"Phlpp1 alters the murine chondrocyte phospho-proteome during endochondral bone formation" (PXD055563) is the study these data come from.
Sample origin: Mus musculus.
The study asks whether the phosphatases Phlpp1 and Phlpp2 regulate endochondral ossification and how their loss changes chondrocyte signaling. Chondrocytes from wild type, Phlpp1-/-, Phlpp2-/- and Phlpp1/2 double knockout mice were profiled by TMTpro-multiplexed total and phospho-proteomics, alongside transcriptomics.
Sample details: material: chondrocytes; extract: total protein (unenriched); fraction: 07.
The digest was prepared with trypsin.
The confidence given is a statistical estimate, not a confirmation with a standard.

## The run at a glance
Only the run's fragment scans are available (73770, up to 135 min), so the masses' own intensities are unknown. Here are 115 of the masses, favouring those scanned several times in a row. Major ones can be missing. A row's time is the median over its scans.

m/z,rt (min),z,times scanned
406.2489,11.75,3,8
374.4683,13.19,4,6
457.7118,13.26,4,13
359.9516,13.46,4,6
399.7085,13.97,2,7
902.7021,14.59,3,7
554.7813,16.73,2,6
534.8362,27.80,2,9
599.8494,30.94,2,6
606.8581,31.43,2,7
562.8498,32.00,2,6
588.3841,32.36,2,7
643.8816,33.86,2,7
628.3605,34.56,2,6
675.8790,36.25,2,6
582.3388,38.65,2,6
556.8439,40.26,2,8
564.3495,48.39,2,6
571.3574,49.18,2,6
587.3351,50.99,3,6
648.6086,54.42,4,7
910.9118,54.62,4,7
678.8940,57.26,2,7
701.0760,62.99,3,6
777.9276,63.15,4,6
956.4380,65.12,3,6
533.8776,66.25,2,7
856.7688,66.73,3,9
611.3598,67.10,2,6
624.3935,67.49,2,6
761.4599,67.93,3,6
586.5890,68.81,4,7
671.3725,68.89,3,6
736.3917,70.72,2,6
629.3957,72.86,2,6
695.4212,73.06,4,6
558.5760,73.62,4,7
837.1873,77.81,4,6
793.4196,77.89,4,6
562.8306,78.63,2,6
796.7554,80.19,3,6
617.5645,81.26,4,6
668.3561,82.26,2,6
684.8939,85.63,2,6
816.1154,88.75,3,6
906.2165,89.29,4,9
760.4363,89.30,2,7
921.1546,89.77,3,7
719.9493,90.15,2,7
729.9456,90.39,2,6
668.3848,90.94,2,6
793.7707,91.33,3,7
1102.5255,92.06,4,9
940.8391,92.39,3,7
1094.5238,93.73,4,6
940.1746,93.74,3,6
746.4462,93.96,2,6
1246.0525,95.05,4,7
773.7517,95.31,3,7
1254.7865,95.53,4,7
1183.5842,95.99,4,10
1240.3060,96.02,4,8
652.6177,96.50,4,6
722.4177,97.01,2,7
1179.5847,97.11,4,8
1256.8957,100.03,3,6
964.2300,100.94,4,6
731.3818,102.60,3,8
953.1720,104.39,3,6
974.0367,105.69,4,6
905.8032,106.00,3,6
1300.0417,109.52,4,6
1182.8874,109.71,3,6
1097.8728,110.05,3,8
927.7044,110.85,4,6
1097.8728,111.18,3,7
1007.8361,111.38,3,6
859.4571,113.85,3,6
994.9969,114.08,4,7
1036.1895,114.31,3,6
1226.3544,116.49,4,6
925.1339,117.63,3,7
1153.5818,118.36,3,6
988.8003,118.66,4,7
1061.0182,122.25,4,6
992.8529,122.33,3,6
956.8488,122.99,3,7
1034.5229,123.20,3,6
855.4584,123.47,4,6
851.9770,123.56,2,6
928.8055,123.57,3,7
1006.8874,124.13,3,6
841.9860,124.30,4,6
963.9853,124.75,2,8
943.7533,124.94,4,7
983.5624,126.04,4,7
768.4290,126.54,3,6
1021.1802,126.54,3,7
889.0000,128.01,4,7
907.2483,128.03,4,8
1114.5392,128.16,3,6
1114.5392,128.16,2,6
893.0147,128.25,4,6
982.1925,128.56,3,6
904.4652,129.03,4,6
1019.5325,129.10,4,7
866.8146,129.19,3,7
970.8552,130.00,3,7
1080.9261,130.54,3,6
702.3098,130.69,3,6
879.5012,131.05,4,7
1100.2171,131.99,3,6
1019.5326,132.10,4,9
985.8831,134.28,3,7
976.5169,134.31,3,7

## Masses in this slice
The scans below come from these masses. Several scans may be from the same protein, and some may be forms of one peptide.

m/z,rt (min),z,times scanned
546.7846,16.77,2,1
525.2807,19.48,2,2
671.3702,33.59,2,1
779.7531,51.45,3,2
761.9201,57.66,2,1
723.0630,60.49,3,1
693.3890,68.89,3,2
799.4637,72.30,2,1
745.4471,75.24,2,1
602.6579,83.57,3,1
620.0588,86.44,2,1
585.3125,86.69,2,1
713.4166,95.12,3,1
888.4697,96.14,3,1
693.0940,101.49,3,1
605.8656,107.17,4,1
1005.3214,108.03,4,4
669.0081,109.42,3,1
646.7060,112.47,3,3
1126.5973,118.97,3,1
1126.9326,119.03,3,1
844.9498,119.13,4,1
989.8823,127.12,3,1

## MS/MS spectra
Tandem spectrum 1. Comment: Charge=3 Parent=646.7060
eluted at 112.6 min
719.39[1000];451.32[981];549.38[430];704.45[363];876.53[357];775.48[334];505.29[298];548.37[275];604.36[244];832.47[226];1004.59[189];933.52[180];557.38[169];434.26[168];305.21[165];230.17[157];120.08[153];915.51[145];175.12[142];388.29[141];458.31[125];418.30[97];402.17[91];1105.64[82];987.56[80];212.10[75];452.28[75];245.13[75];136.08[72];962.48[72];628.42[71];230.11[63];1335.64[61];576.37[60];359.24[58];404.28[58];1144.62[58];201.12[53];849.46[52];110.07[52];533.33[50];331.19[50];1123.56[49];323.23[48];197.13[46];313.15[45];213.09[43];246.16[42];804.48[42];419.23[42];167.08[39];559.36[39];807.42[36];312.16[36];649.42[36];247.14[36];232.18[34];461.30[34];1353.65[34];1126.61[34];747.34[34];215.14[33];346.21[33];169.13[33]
Assignment: (tmtpro)-EAVDLTQTAFVVIAR isolated at M+1 (very high, 99%)
Source protein: Phosphoacetylglucosamine mutase (Pgm3, Q9CYR6)
Fragment annotation: 120.08 -> immonium F, 175.12 -> y1, 197.13 -> internal-LT-H2O, 212.10 -> internal-TQ-H2O, 215.14 -> internal-LT, 230.11 -> internal-TQ, 246.16 -> y2, 247.14 -> internal-FV, 305.21 -> intact tag, 346.21 -> internal-FVV, 359.24 -> y3, 434.26 -> b1, 458.31 -> y4, 505.29 -> b2, 557.38 -> y5, 576.37 -> a3, 604.36 -> b3, 704.45 -> y6, 719.39 -> b4, 775.48 -> y7, 804.48 -> a5, 832.47 -> b5, 876.53 -> y8, 915.51 -> b6-H2O, 933.52 -> b6, 987.56 -> y9-NH3, 1004.59 -> y9, 1105.64 -> y10, 1144.62 -> b8-H2O

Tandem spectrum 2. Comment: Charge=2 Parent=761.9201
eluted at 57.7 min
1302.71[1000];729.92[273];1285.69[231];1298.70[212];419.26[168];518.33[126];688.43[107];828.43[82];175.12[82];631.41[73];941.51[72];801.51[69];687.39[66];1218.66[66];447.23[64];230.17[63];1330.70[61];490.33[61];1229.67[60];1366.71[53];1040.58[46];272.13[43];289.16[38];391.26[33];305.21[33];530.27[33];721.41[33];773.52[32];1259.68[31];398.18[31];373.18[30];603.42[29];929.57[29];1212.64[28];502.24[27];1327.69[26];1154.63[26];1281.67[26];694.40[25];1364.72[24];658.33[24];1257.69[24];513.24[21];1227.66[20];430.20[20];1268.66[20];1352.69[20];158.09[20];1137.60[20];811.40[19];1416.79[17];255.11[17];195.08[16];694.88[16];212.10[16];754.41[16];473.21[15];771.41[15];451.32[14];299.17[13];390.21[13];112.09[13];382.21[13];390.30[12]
Assignment: (tmtpro)-NVIGLQM(ox)GTNR (very high, 99%)
Source protein: Transgelin-2 (Tagln2, Q9WVA4)
Fragment annotation: 112.09 -> immonium R-NH3, 158.09 -> y1-NH3, 175.12 -> y1, 272.13 -> y2-NH3, 289.16 -> y2, 299.17 -> internal-GLQ, 305.21 -> intact tag, 373.18 -> y3-NH3, 390.21 -> y3, 391.26 -> a1, 419.26 -> b1, 430.20 -> y4-NH3, 447.23 -> y4, 490.33 -> a2, 518.33 -> b2, 530.27 -> y5-CH4SO, 603.42 -> a3, 631.41 -> b3, 658.33 -> y6-CH4SO, 688.43 -> b4, 729.92 -> parent-CH4SO^2+, 771.41 -> y7-CH4SO, 773.52 -> a5, 801.51 -> b5, 828.43 -> y8-CH4SO, 929.57 -> b6, 941.51 -> y9-CH4SO, 1040.58 -> y10-CH4SO, 1330.70 -> b10-H2O

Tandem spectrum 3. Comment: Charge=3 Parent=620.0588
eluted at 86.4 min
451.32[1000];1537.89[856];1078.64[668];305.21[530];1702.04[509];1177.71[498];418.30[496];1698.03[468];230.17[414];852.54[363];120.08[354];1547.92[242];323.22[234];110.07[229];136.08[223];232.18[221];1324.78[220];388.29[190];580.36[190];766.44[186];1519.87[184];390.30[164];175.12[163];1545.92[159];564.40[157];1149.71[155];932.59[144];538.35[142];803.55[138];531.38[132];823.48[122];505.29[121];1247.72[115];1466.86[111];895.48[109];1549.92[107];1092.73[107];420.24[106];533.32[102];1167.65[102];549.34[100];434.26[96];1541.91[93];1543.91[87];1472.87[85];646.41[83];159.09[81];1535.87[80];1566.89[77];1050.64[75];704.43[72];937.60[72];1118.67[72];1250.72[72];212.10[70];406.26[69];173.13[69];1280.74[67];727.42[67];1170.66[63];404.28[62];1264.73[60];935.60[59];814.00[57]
Assignment: (tmtpro)-LLK(tmtpro)EWEK(tmtpro) (very high, 99%)
Source protein: Threonine--tRNA ligase 1, cytoplasmic (Tars1, Q9D0R2)
Fragment annotation: 159.09 -> immonium W, 305.21 -> intact tag, 390.30 -> a1, 418.30 -> b1, 451.32 -> y1, 531.38 -> b2, 538.35 -> b4-NH3^2+, 580.36 -> y2, 704.43 -> b6^2+, 766.44 -> y3, 895.48 -> y4, 1092.73 -> b4
Further peaks fit a co-eluting peptide: (tmtpro)-K(tmtpro)DPEVFQTVSDGLK(tmtpro) (4+, m/z 619.61): 564.40 -> y2, 823.48 -> y5, 852.54 -> b2, 1078.64 -> b4, 1177.71 -> b5, 1324.78 -> b6

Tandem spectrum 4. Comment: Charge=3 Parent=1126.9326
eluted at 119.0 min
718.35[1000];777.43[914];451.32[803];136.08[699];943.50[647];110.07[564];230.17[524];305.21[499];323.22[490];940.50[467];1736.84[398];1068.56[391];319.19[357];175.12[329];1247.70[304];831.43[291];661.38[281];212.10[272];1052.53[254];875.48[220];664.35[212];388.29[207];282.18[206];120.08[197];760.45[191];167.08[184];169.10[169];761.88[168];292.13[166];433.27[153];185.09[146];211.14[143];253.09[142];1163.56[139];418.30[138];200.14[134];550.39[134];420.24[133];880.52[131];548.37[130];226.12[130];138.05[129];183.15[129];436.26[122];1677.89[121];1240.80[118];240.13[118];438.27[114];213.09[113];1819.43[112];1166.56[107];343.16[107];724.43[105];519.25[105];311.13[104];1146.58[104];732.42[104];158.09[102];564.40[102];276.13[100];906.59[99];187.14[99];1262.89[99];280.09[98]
Assignment: (tmtpro)-ETELYQYNILEMNAIPAAQGVLC(cam)K(tmtpro) isolated at M+2 (high, 90%)
Source protein: Superkiller complex protein 3 (Skic3, F8VPK0)
Fragment annotation: 136.08 -> immonium Y, 240.13 -> internal-PAA, 282.18 -> internal-AIP, 305.21 -> intact tag, 451.32 -> y1, 664.35 -> b3, 724.43 -> y3, 777.43 -> b4, 880.52 -> y5, 940.50 -> b5, 1068.56 -> b6, 1247.70 -> y9

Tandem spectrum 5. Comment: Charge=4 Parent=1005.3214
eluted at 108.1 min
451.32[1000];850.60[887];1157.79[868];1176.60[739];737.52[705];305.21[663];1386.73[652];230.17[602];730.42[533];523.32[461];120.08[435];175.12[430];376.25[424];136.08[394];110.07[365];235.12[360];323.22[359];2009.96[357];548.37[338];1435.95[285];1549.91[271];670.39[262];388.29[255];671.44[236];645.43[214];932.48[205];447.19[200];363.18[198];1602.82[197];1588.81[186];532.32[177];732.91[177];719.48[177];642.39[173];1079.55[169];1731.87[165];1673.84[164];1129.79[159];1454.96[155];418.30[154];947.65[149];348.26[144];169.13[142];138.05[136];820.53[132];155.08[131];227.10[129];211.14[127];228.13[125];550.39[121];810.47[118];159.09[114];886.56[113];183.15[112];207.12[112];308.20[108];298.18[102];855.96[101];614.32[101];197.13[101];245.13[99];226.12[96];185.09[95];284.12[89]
Assignment: (tmtpro)-K(tmtpro)LPPLPSLTSQPHQVLASEPIPFSDLQQVSR (high, 90%)
Source protein: Ragulator complex protein LAMTOR1 (Lamtor1, Q9CQ22)
Fragment annotation: 110.07 -> immonium H, 120.08 -> immonium F, 175.12 -> y1, 183.15 -> internal-LP-CO, 185.09 -> internal-PS, 207.12 -> internal-PH-CO, 211.14 -> internal-LP, 226.12 -> internal-QP, 227.10 -> internal-EP, 228.13 -> internal-QV, 235.12 -> internal-PH, 245.13 -> internal-PF, 298.18 -> internal-LPS, 305.21 -> intact tag, 308.20 -> internal-LPP, 363.18 -> internal-QPH, 447.19 -> internal-PFSD, 614.32 -> internal-PSLTSQ, 671.44 -> b7^2+, 730.42 -> y6, 737.52 -> b1, 850.60 -> b2, 932.48 -> y8, 947.65 -> b3, 1079.55 -> y9, 1129.79 -> a5, 1157.79 -> b5, 1176.60 -> y10, 1386.73 -> y12, 1454.96 -> b8, 1602.82 -> y14, 1673.84 -> y15

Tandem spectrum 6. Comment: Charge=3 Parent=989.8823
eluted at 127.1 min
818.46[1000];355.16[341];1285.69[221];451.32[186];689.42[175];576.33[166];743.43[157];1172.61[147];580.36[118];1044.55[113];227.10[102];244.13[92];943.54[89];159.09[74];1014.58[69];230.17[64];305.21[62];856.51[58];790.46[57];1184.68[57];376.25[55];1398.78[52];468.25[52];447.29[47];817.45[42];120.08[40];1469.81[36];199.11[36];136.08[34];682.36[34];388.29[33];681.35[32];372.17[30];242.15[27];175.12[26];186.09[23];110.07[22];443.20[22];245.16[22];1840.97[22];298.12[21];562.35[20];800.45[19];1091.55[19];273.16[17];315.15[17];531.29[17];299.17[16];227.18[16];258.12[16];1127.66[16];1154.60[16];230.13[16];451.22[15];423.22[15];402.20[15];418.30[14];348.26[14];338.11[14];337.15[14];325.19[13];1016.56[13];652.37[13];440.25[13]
Assignment: (tmtpro)-AAELEPEQLLAWQGLASLYEK(tmtpro) (very high, 99%)
Source protein: Superkiller complex protein 3 (Skic3, F8VPK0)
Fragment annotation: 136.08 -> immonium Y, 159.09 -> immonium W, 186.09 -> internal-QG, 199.11 -> internal-EP-CO, 227.10 -> internal-EP, 227.18 -> internal-LL, 230.13 -> internal-AW-CO, 242.15 -> internal-QL, 258.12 -> internal-AW, 299.17 -> internal-QGL, 305.21 -> intact tag, 315.15 -> internal-WQ, 337.15 -> internal-PEQ-H2O, 348.26 -> a1, 355.16 -> internal-PEQ, 372.17 -> internal-WQG, 376.25 -> b1, 443.20 -> internal-AWQG, 447.29 -> b2, 451.32 -> y1, 468.25 -> internal-PEQL, 562.35 -> y2-H2O, 576.33 -> b3, 580.36 -> y2, 652.37 -> internal-PEQLLA, 689.42 -> b4, 743.43 -> y3, 790.46 -> a5, 800.45 -> b5-H2O, 818.46 -> b5, 856.51 -> y4, 943.54 -> y5, 1014.58 -> y6, 1016.56 -> a7, 1044.55 -> b7, 1127.66 -> y7, 1154.60 -> b8-H2O, 1172.61 -> b8, 1184.68 -> y8, 1285.69 -> b9, 1398.78 -> b10, 1469.81 -> b11, 1840.97 -> b14

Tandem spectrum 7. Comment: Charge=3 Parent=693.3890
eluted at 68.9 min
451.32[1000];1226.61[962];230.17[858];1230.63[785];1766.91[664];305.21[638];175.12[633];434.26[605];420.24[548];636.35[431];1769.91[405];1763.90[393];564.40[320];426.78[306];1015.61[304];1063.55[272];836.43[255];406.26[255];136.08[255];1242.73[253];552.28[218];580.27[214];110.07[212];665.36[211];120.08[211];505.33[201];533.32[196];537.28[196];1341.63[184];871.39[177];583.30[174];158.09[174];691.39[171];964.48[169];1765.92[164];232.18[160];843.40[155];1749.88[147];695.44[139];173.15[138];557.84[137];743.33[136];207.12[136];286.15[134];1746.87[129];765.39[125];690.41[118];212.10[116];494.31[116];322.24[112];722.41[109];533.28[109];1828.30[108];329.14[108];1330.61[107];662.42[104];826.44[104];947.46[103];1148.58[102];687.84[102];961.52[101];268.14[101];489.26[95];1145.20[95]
Assignment: (tmtpro)-K(tmtpro)DYVQAEVSFQR (very high, 99%)
Source protein: Superkiller complex protein 3 (Skic3, F8VPK0)
Fragment annotation: 120.08 -> immonium F, 136.08 -> immonium Y, 158.09 -> y1-NH3, 175.12 -> y1, 286.15 -> y2-NH3, 305.21 -> intact tag, 329.14 -> internal-QAE, 426.78 -> b2^2+, 537.28 -> y4, 557.84 -> b4^2+, 636.35 -> y5, 765.39 -> y6, 836.43 -> y7, 947.46 -> y8-NH3, 964.48 -> y8, 1015.61 -> b3, 1063.55 -> y9, 1226.61 -> y10, 1242.73 -> b5, 1341.63 -> y11

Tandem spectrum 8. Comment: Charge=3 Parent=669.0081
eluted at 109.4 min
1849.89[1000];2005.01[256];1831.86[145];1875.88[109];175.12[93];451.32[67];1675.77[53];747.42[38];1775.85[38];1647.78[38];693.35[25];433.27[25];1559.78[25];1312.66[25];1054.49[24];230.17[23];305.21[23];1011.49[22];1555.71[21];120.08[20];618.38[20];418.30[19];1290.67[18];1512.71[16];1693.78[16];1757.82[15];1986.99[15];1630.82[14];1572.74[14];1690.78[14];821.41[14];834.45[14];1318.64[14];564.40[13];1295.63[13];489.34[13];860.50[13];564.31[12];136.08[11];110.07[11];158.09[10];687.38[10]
Assignment: no reliable match

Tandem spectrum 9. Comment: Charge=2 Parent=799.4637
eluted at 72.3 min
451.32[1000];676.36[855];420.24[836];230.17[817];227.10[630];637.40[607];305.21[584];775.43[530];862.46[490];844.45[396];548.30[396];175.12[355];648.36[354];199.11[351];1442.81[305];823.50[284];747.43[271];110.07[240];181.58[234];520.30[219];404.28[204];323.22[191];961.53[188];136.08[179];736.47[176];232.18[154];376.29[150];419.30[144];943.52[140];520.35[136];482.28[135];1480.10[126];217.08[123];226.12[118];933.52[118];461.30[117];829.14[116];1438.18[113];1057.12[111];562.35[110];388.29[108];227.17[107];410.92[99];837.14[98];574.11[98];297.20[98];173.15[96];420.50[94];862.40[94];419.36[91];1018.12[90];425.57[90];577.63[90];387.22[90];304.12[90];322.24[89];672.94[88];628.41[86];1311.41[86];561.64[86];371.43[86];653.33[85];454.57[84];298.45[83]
Assignment: (tmtpro)-DQQVSVWK(tmtpro) (very high, 99%)
Source protein: Epiplakin (Eppk1, Q8R0W0)
Fragment annotation: 305.21 -> intact tag, 420.24 -> b1, 451.32 -> y1, 520.30 -> a2, 548.30 -> b2, 637.40 -> y2, 648.36 -> a3, 676.36 -> b3, 736.47 -> y3, 747.43 -> a4, 775.43 -> b4, 823.50 -> y4, 844.45 -> b5-H2O, 862.46 -> b5, 943.52 -> b6-H2O, 961.53 -> b6

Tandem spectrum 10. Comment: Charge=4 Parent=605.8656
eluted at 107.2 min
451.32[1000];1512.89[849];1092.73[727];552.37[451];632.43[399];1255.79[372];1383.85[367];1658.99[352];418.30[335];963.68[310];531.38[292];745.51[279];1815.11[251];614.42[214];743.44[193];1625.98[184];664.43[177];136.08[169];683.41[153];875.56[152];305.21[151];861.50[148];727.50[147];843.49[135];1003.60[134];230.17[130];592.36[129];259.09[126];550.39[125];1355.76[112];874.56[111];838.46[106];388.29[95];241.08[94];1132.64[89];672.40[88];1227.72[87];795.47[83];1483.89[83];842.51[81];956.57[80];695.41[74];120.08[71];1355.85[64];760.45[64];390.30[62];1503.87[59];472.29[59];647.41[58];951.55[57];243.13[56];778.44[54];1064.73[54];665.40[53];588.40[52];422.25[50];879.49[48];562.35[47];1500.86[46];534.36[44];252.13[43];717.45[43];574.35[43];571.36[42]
Assignment: (tmtpro)-LLK(tmtpro)EYQELMNVK(tmtpro) (very high, 99%)
Source protein: Keratin, type II cytoskeletal 6A (KRT6A, P02538, Homo sapiens) (or a close relative), a common contaminant
Fragment annotation: 136.08 -> immonium Y, 243.13 -> internal-EL, 305.21 -> intact tag, 390.30 -> a1, 418.30 -> b1, 451.32 -> y1, 531.38 -> b2, 534.36 -> internal-K(tmtpro)E-CO, 550.39 -> y2, 562.35 -> internal-K(tmtpro)E, 647.41 -> y3-NH3, 664.43 -> y3, 778.44 -> y4-NH3, 795.47 -> y4, 963.68 -> b3, 1064.73 -> a4, 1092.73 -> b4, 1255.79 -> b5, 1355.85 -> a6, 1383.85 -> b6, 1512.89 -> b7, 1625.98 -> b8

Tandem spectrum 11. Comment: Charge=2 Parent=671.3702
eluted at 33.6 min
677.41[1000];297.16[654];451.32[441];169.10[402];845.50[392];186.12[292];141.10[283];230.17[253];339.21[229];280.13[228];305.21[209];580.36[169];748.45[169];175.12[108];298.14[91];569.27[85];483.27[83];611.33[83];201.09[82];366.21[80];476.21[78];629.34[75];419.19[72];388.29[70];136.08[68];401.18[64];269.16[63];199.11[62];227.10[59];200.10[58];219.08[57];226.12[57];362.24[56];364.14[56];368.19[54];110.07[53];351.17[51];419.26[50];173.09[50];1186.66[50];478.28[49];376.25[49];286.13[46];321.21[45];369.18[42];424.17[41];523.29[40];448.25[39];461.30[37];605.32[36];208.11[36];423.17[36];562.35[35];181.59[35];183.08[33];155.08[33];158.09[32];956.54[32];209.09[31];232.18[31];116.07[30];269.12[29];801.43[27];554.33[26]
Assignment: EAPAQPAPEK(tmtpro) (very high, 99%)
Source protein: Splicing factor 3A subunit 2 (Sf3a2, G3UVU2)
Fragment annotation: 173.09 -> a2, 183.08 -> b2-H2O, 201.09 -> b2, 280.13 -> b3-H2O, 297.16 -> internal-PAQ, 298.14 -> b3, 305.21 -> intact tag, 351.17 -> b4-H2O, 368.19 -> internal-APAQ, 369.18 -> b4, 451.32 -> y1, 478.28 -> y6-H2O^2+, 562.35 -> y2-H2O, 580.36 -> y2, 677.41 -> y3, 748.45 -> y4, 845.50 -> y5, 956.54 -> y6-NH3

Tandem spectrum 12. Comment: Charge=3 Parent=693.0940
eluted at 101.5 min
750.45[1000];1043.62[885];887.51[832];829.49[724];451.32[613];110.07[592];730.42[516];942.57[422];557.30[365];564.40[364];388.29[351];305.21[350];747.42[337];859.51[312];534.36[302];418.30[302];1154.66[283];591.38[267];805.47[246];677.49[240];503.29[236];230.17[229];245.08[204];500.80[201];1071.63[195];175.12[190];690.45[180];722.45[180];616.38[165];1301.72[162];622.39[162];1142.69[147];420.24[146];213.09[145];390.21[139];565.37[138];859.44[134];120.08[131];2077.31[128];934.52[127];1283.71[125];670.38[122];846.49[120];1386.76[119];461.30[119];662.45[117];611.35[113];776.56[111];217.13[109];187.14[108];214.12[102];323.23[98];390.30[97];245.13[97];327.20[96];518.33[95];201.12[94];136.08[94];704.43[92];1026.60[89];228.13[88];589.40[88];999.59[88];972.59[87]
Assignment: (tmtpro)-LFGQHLATEVILK(tmtpro) (very high, 99%)
Source protein: Torsin-1B (Tor1b, Q9ER41)
Fragment annotation: 110.07 -> immonium H, 120.08 -> immonium F, 305.21 -> intact tag, 390.30 -> a1, 418.30 -> b1, 451.32 -> y1, 500.80 -> b6^2+, 564.40 -> y2, 565.37 -> b2, 622.39 -> b3, 677.49 -> y3, 722.45 -> a4, 750.45 -> b4, 776.56 -> y4, 805.47 -> b12-NH3^2+, 859.51 -> a5, 887.51 -> b5, 1071.63 -> b7, 1154.66 -> b8-H2O, 1283.71 -> b9-H2O, 1301.72 -> b9

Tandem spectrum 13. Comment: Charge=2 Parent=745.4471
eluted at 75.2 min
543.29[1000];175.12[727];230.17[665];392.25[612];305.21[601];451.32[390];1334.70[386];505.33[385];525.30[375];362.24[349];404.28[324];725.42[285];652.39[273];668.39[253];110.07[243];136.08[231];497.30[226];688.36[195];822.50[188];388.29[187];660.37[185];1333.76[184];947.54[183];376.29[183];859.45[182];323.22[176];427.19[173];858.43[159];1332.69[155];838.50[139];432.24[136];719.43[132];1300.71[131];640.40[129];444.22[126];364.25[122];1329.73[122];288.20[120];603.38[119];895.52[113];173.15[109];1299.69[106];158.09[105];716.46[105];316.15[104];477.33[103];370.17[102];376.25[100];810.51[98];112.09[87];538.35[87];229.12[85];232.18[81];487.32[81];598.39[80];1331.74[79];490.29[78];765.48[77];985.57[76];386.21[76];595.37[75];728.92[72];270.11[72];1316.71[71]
Assignment: (tmtpro)-SLYGLGGSK(tmtpro) (very high, 99%)
Source protein: Keratin, type II cytoskeletal 6A (KRT6A, P02538, Homo sapiens) (or a close relative), a common contaminant
Fragment annotation: 136.08 -> immonium Y, 305.21 -> intact tag, 364.25 -> a1, 392.25 -> b1, 451.32 -> y1, 477.33 -> a2, 487.32 -> b2-H2O, 505.33 -> b2, 538.35 -> y2, 595.37 -> y3, 640.40 -> a3, 652.39 -> y4, 668.39 -> b3, 725.42 -> b4, 765.48 -> y5, 810.51 -> a5, 822.50 -> y6, 838.50 -> b5, 895.52 -> b6, 985.57 -> y7
Further peaks fit a co-eluting peptide: (tmtpro)-VVESLDVGPDR (2+, m/z 745.41): 175.12 -> y1, 444.22 -> y4, 543.29 -> y5, 719.43 -> b4, 858.43 -> y8, 947.54 -> b6

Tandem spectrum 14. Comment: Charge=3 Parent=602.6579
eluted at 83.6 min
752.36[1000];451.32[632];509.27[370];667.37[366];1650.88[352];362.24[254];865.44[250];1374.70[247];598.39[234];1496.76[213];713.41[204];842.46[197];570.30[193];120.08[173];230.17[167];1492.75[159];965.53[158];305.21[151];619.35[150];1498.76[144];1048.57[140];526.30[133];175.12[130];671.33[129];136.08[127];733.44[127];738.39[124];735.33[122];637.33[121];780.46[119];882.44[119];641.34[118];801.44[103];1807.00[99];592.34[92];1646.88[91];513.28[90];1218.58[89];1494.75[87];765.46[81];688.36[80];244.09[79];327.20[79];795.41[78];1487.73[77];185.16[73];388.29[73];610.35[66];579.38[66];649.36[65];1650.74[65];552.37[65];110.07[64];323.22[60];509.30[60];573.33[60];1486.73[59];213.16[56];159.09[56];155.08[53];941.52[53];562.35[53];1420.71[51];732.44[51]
Assignment: (tmtpro)-GM(ox)QDLVEDFK(tmtpro) (very high, 99%)
Source protein: Keratin, type II cytoskeletal 6A (KRT6A, P02538, Homo sapiens) (or a close relative), a common contaminant
Fragment annotation: 120.08 -> immonium F, 305.21 -> intact tag, 362.24 -> b1, 451.32 -> y1, 509.27 -> b2, 573.33 -> b3-CH4SO, 598.39 -> y2, 637.33 -> b3, 688.36 -> b4-CH4SO, 713.41 -> y3, 735.33 -> b4-NH3, 752.36 -> b4, 801.44 -> b5-CH4SO, 842.46 -> y4, 865.44 -> b5, 941.52 -> y5

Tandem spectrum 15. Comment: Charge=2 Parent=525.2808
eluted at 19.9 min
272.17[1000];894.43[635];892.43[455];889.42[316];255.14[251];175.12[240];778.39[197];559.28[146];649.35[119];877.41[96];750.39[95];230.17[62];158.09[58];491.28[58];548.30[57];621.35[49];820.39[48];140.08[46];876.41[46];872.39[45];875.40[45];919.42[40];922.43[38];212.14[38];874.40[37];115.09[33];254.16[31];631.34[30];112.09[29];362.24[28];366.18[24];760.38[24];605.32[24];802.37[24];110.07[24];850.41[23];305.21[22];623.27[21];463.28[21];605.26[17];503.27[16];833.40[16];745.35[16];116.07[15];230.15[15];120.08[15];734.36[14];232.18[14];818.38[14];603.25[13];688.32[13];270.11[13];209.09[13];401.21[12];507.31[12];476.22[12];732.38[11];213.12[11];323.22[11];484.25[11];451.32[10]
Assignment: (tmtpro)-GEGTEPR (very high, 99%)
Source protein: DNA repair protein XRCC1 (Xrcc1, Q60596)
Fragment annotation: 112.09 -> immonium R-NH3, 158.09 -> y1-NH3, 175.12 -> y1, 254.16 -> y2-H2O, 255.14 -> y2-NH3, 272.17 -> y2, 305.21 -> intact tag, 362.24 -> b1, 401.21 -> y3, 463.28 -> a2, 484.25 -> y4-H2O, 491.28 -> b2, 548.30 -> b3, 559.28 -> y5, 621.35 -> a4, 631.34 -> b4-H2O, 649.35 -> b4, 688.32 -> y6, 750.39 -> a5, 760.38 -> b5-H2O, 778.39 -> b5

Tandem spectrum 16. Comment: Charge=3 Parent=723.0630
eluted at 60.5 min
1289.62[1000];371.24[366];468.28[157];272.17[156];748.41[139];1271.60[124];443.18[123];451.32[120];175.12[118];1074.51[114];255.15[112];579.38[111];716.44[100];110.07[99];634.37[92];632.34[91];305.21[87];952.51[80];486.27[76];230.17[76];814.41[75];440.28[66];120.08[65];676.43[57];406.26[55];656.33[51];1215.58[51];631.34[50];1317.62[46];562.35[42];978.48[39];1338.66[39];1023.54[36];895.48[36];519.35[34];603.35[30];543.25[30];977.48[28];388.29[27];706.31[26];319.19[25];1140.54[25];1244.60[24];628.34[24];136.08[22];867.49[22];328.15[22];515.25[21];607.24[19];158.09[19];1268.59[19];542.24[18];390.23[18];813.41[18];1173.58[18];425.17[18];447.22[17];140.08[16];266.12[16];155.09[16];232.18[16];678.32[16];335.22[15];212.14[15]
Assignment: (tmtpro)-TIDNFGASGGNLHQK(tmtpro) (very high, 99%)
Source protein: Superkiller complex protein 3 (Skic3, F8VPK0)
Fragment annotation: 110.07 -> immonium H, 120.08 -> immonium F, 305.21 -> intact tag, 406.26 -> b1, 451.32 -> y1, 519.35 -> b2, 562.35 -> y2-NH3, 579.38 -> y2, 628.34 -> y10-NH3^2+, 634.37 -> b3, 716.44 -> y3, 748.41 -> b4, 867.49 -> a5, 895.48 -> b5, 952.51 -> b6, 1023.54 -> b7, 1338.66 -> b11

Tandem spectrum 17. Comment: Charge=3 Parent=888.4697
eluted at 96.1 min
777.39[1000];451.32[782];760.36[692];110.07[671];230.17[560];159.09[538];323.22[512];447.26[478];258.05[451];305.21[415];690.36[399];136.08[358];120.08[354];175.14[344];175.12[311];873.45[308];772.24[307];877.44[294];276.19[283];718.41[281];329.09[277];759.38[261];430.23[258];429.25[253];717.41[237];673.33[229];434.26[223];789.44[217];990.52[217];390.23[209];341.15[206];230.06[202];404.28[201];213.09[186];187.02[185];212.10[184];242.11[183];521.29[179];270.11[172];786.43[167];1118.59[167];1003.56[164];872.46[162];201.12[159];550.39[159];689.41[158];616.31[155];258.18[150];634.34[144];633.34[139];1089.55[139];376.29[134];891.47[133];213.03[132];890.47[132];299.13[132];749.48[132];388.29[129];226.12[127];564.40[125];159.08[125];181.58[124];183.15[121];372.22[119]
Assignment: (tmtpro)-ESPVC(cam)IAGWC(cam)HLAEAQVK(tmtpro) (very high, 99%)
Source protein: Superkiller complex protein 3 (Skic3, F8VPK0)
Fragment annotation: 110.07 -> immonium H, 159.09 -> immonium W, 305.21 -> intact tag, 434.26 -> b1, 451.32 -> y1, 521.29 -> b2, 550.39 -> y2, 689.41 -> a4, 717.41 -> b4, 749.48 -> y4, 877.44 -> b5, 990.52 -> b6, 1118.59 -> b8

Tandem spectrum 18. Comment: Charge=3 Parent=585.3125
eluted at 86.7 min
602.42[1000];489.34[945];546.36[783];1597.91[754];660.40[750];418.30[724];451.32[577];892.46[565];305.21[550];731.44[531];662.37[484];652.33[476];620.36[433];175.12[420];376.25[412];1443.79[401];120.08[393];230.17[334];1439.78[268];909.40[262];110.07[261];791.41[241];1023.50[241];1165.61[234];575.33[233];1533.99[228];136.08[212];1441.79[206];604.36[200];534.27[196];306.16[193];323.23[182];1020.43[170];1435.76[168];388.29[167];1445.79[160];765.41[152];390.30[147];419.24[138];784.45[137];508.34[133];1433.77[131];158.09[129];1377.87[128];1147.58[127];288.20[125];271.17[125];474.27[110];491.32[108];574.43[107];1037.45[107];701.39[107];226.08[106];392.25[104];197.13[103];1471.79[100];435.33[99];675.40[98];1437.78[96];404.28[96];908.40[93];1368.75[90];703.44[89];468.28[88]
Assignment: (tmtpro)-LQNAMTESGVMLR (very high, 99%)
Source protein: Large ribosomal subunit protein uL18m (Mrpl18, Q9CQL5)
Fragment annotation: 158.09 -> y1-NH3, 175.12 -> y1, 271.17 -> y2-NH3, 288.20 -> y2, 305.21 -> intact tag, 390.30 -> a1, 418.30 -> b1, 419.24 -> y3, 546.36 -> b2, 575.33 -> y5, 660.40 -> b3, 662.37 -> y6, 703.44 -> a4, 731.44 -> b4, 791.41 -> y7, 892.46 -> y8, 1023.50 -> y9

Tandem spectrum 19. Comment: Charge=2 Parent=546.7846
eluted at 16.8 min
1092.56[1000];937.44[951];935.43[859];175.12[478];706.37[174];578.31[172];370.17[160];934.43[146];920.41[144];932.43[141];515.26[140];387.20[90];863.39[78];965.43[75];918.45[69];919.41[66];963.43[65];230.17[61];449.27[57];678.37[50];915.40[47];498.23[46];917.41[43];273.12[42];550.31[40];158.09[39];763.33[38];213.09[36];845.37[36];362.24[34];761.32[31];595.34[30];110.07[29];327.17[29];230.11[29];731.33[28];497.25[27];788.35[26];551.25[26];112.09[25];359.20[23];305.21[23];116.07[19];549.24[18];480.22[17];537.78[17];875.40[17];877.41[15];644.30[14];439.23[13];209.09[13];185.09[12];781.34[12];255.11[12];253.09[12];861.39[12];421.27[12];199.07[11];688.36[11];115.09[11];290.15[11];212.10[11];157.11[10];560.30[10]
Assignment: (tmtpro)-GSEQPDR (very high, 99%)
Source protein: Arf-GAP with Rho-GAP domain, ANK repeat and PH domain-containing protein 1 (Arap1, Q4LDD4)
Fragment annotation: 112.09 -> immonium R-NH3, 157.11 -> y1-H2O, 158.09 -> y1-NH3, 175.12 -> y1, 273.12 -> y2-NH3, 290.15 -> y2, 305.21 -> intact tag, 362.24 -> b1, 370.17 -> y3-NH3, 387.20 -> y3, 421.27 -> a2, 449.27 -> b2, 497.25 -> y4-H2O, 498.23 -> y4-NH3, 515.26 -> y4, 537.78 -> parent-H2O^2+, 550.31 -> a3, 560.30 -> b3-H2O, 578.31 -> b3, 644.30 -> y5, 678.37 -> a4, 688.36 -> b4-H2O, 706.37 -> b4, 731.33 -> y6, 918.45 -> b6, 1092.56 -> parent

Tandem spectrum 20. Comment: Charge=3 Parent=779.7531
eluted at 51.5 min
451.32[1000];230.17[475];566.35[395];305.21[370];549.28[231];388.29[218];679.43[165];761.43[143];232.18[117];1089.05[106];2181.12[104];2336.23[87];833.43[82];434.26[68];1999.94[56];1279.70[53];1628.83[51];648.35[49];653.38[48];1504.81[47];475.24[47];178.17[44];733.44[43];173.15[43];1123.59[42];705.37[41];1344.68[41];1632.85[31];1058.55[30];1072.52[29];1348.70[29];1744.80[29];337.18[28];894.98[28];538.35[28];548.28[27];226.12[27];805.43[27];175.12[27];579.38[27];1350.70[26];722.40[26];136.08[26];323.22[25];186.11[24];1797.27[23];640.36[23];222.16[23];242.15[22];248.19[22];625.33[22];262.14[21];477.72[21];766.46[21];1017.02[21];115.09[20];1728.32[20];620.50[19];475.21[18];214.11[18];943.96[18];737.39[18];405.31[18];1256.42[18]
Assignment: (tmtpro)-EDVGQPQPGRENFQK(tmtpro) (very high, 99%)
Source protein: Transgelin-2 (Tagln2, Q9WVA4)
Fragment annotation: 305.21 -> intact tag, 434.26 -> b1, 451.32 -> y1, 549.28 -> b2, 579.38 -> y2, 640.36 -> y8^2+, 648.35 -> b3, 705.37 -> b4, 805.43 -> a5, 833.43 -> b5, 894.98 -> y13^2+, 943.96 -> b14^2+, 1058.55 -> b7, 1279.70 -> y8, 1350.70 -> b10-H2O, 1504.81 -> y10

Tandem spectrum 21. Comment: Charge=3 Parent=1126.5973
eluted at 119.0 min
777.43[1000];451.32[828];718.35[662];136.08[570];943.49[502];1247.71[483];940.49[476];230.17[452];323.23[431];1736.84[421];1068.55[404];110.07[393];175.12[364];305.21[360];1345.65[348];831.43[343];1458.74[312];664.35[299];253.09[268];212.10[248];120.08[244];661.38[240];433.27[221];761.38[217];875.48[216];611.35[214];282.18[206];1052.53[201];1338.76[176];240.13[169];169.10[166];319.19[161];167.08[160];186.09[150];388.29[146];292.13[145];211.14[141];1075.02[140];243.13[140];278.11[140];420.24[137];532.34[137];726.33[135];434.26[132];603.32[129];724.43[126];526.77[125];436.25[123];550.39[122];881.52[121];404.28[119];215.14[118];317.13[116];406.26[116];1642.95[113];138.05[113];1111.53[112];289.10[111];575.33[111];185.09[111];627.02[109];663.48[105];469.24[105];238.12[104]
Assignment: (tmtpro)-ETELYQYNILEMNAIPAAQGVLC(cam)K(tmtpro) isolated at M+1 (high, 90%)
Source protein: Superkiller complex protein 3 (Skic3, F8VPK0)
Fragment annotation: 136.08 -> immonium Y, 240.13 -> internal-PAA, 282.18 -> internal-AIP, 305.21 -> intact tag, 317.13 -> internal-MNA, 406.26 -> a1, 434.26 -> b1, 451.32 -> y1, 611.35 -> y2, 664.35 -> b3, 724.43 -> y3, 777.43 -> b4, 940.49 -> b5, 1068.55 -> b6, 1247.71 -> y9, 1345.65 -> b8, 1458.74 -> b9

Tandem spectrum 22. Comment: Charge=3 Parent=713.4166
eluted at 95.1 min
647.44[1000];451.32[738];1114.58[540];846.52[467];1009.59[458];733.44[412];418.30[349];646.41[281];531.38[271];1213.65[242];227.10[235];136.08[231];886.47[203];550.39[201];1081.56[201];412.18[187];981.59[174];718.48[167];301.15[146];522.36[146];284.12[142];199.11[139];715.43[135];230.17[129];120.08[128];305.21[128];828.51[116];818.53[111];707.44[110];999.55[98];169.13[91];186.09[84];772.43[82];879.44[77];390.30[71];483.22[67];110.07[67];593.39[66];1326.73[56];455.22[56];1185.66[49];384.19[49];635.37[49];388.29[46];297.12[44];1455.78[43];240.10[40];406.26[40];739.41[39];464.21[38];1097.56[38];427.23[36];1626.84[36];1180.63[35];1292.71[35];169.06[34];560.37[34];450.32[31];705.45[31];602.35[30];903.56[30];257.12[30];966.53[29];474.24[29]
Assignment: (tmtpro)-LIN(deam)SLYPEGQAPVK(tmtpro) (very high, 99%)
Source protein: Transgelin-2 (Tagln2, Q9WVA4)
Fragment annotation: 136.08 -> immonium Y, 186.09 -> internal-GQ, 199.11 -> internal-PE-CO, 227.10 -> internal-PE, 257.12 -> internal-GQA, 284.12 -> internal-PEG, 305.21 -> intact tag, 390.30 -> a1, 412.18 -> internal-PEGQ, 418.30 -> b1, 451.32 -> y1, 483.22 -> internal-PEGQA, 531.38 -> b2, 550.39 -> y2, 646.41 -> b3, 647.44 -> y3, 705.45 -> a4, 715.43 -> b4-H2O, 718.48 -> y4, 733.44 -> b4, 818.53 -> a5, 828.51 -> b5-H2O, 846.52 -> b5, 903.56 -> y6, 981.59 -> a6, 1009.59 -> b6, 1292.71 -> b9

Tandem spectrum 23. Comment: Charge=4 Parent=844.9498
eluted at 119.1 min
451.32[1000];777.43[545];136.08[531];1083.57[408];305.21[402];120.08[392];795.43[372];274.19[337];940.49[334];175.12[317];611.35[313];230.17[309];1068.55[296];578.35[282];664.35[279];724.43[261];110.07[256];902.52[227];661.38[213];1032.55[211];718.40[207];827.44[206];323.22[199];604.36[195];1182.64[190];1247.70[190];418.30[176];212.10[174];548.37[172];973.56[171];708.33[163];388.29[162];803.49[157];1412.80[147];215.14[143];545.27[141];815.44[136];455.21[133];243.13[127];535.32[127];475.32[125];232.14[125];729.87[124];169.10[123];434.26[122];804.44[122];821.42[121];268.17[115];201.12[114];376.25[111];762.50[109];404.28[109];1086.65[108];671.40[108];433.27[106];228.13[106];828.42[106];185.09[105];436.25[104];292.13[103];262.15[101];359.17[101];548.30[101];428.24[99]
Assignment: (tmtpro)-ETELYQYNILEMNAIPAAQGVLC(cam)K(tmtpro) (high, 90%)
Source protein: Superkiller complex protein 3 (Skic3, F8VPK0)
Fragment annotation: 136.08 -> immonium Y, 305.21 -> intact tag, 434.26 -> b1, 451.32 -> y1, 611.35 -> y2, 664.35 -> b3, 724.43 -> y3, 777.43 -> b4, 940.49 -> b5, 1068.55 -> b6, 1247.70 -> y9

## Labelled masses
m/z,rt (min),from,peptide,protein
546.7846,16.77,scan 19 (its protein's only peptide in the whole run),(tmtpro)-GSEQPDR,Arap1 (rests on one peptide)
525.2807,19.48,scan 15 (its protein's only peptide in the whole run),(tmtpro)-GEGTEPR,Xrcc1 (rests on one peptide)
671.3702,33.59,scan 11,EAPAQPAPEK(tmtpro),Sf3a2
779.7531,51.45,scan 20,(tmtpro)-EDVGQPQPGRENFQK(tmtpro),Tagln2
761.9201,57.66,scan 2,(tmtpro)-NVIGLQM(ox)GTNR,Tagln2
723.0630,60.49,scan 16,(tmtpro)-TIDNFGASGGNLHQK(tmtpro),Skic3
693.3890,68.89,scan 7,(tmtpro)-K(tmtpro)DYVQAEVSFQR,Skic3
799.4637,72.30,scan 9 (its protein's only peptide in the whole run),(tmtpro)-DQQVSVWK(tmtpro),Eppk1 (rests on one peptide)
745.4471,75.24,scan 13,(tmtpro)-SLYGLGGSK(tmtpro),"KRT6A of Homo sapiens (or a close relative), a contaminant"
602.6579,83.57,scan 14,(tmtpro)-GM(ox)QDLVEDFK(tmtpro),"KRT6A of Homo sapiens (or a close relative), a contaminant"
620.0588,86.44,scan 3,(tmtpro)-LLK(tmtpro)EWEK(tmtpro),Tars1
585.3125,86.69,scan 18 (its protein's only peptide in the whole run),(tmtpro)-LQNAMTESGVMLR,Mrpl18 (rests on one peptide)
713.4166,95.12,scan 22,(tmtpro)-LIN(deam)SLYPEGQAPVK(tmtpro),Tagln2
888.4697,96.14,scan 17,(tmtpro)-ESPVC(cam)IAGWC(cam)HLAEAQVK(tmtpro),Skic3
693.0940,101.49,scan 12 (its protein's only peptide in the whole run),(tmtpro)-LFGQHLATEVILK(tmtpro),Tor1b (rests on one peptide)
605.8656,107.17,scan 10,(tmtpro)-LLK(tmtpro)EYQELMNVK(tmtpro),"KRT6A of Homo sapiens (or a close relative), a contaminant"
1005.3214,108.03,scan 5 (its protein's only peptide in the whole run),(tmtpro)-K(tmtpro)LPPLPSLTSQPHQVLASEPIPFSDLQQVSR,Lamtor1 (rests on one peptide)
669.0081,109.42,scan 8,unassigned,-
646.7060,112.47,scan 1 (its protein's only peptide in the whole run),(tmtpro)-EAVDLTQTAFVVIAR isolated at M+1,Pgm3 (rests on one peptide)
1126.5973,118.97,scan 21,(tmtpro)-ETELYQYNILEMNAIPAAQGVLC(cam)K(tmtpro) isolated at M+1,Skic3
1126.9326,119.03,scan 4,(tmtpro)-ETELYQYNILEMNAIPAAQGVLC(cam)K(tmtpro) isolated at M+2,Skic3
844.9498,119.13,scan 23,(tmtpro)-ETELYQYNILEMNAIPAAQGVLC(cam)K(tmtpro),Skic3
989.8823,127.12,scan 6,(tmtpro)-AAELEPEQLLAWQGLASLYEK(tmtpro),Skic3

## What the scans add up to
- Scans 2, 20 and 22: 3 peptides of Transgelin-2 (Tagln2, Q9WVA4). These scans cover residues 40-54, 65-78 and 172-182 of its 199 residues.
- Scans 4, 6, 7, 16, 17, 21 and 23: 5 peptides of Superkiller complex protein 3 (Skic3, F8VPK0). These scans cover residues 66-86, 301-318, 335-349, 434-445 and 948-971 of its 1563 residues.
- Scans 10, 13 and 14: 3 peptides of Keratin, type II cytoskeletal 6A (KRT6A, P02538, Homo sapiens), a common contaminant. These scans cover residues 60-68, 241-250 and 444-455 of its 564 residues. 1 of the peptides could also come from a close relative.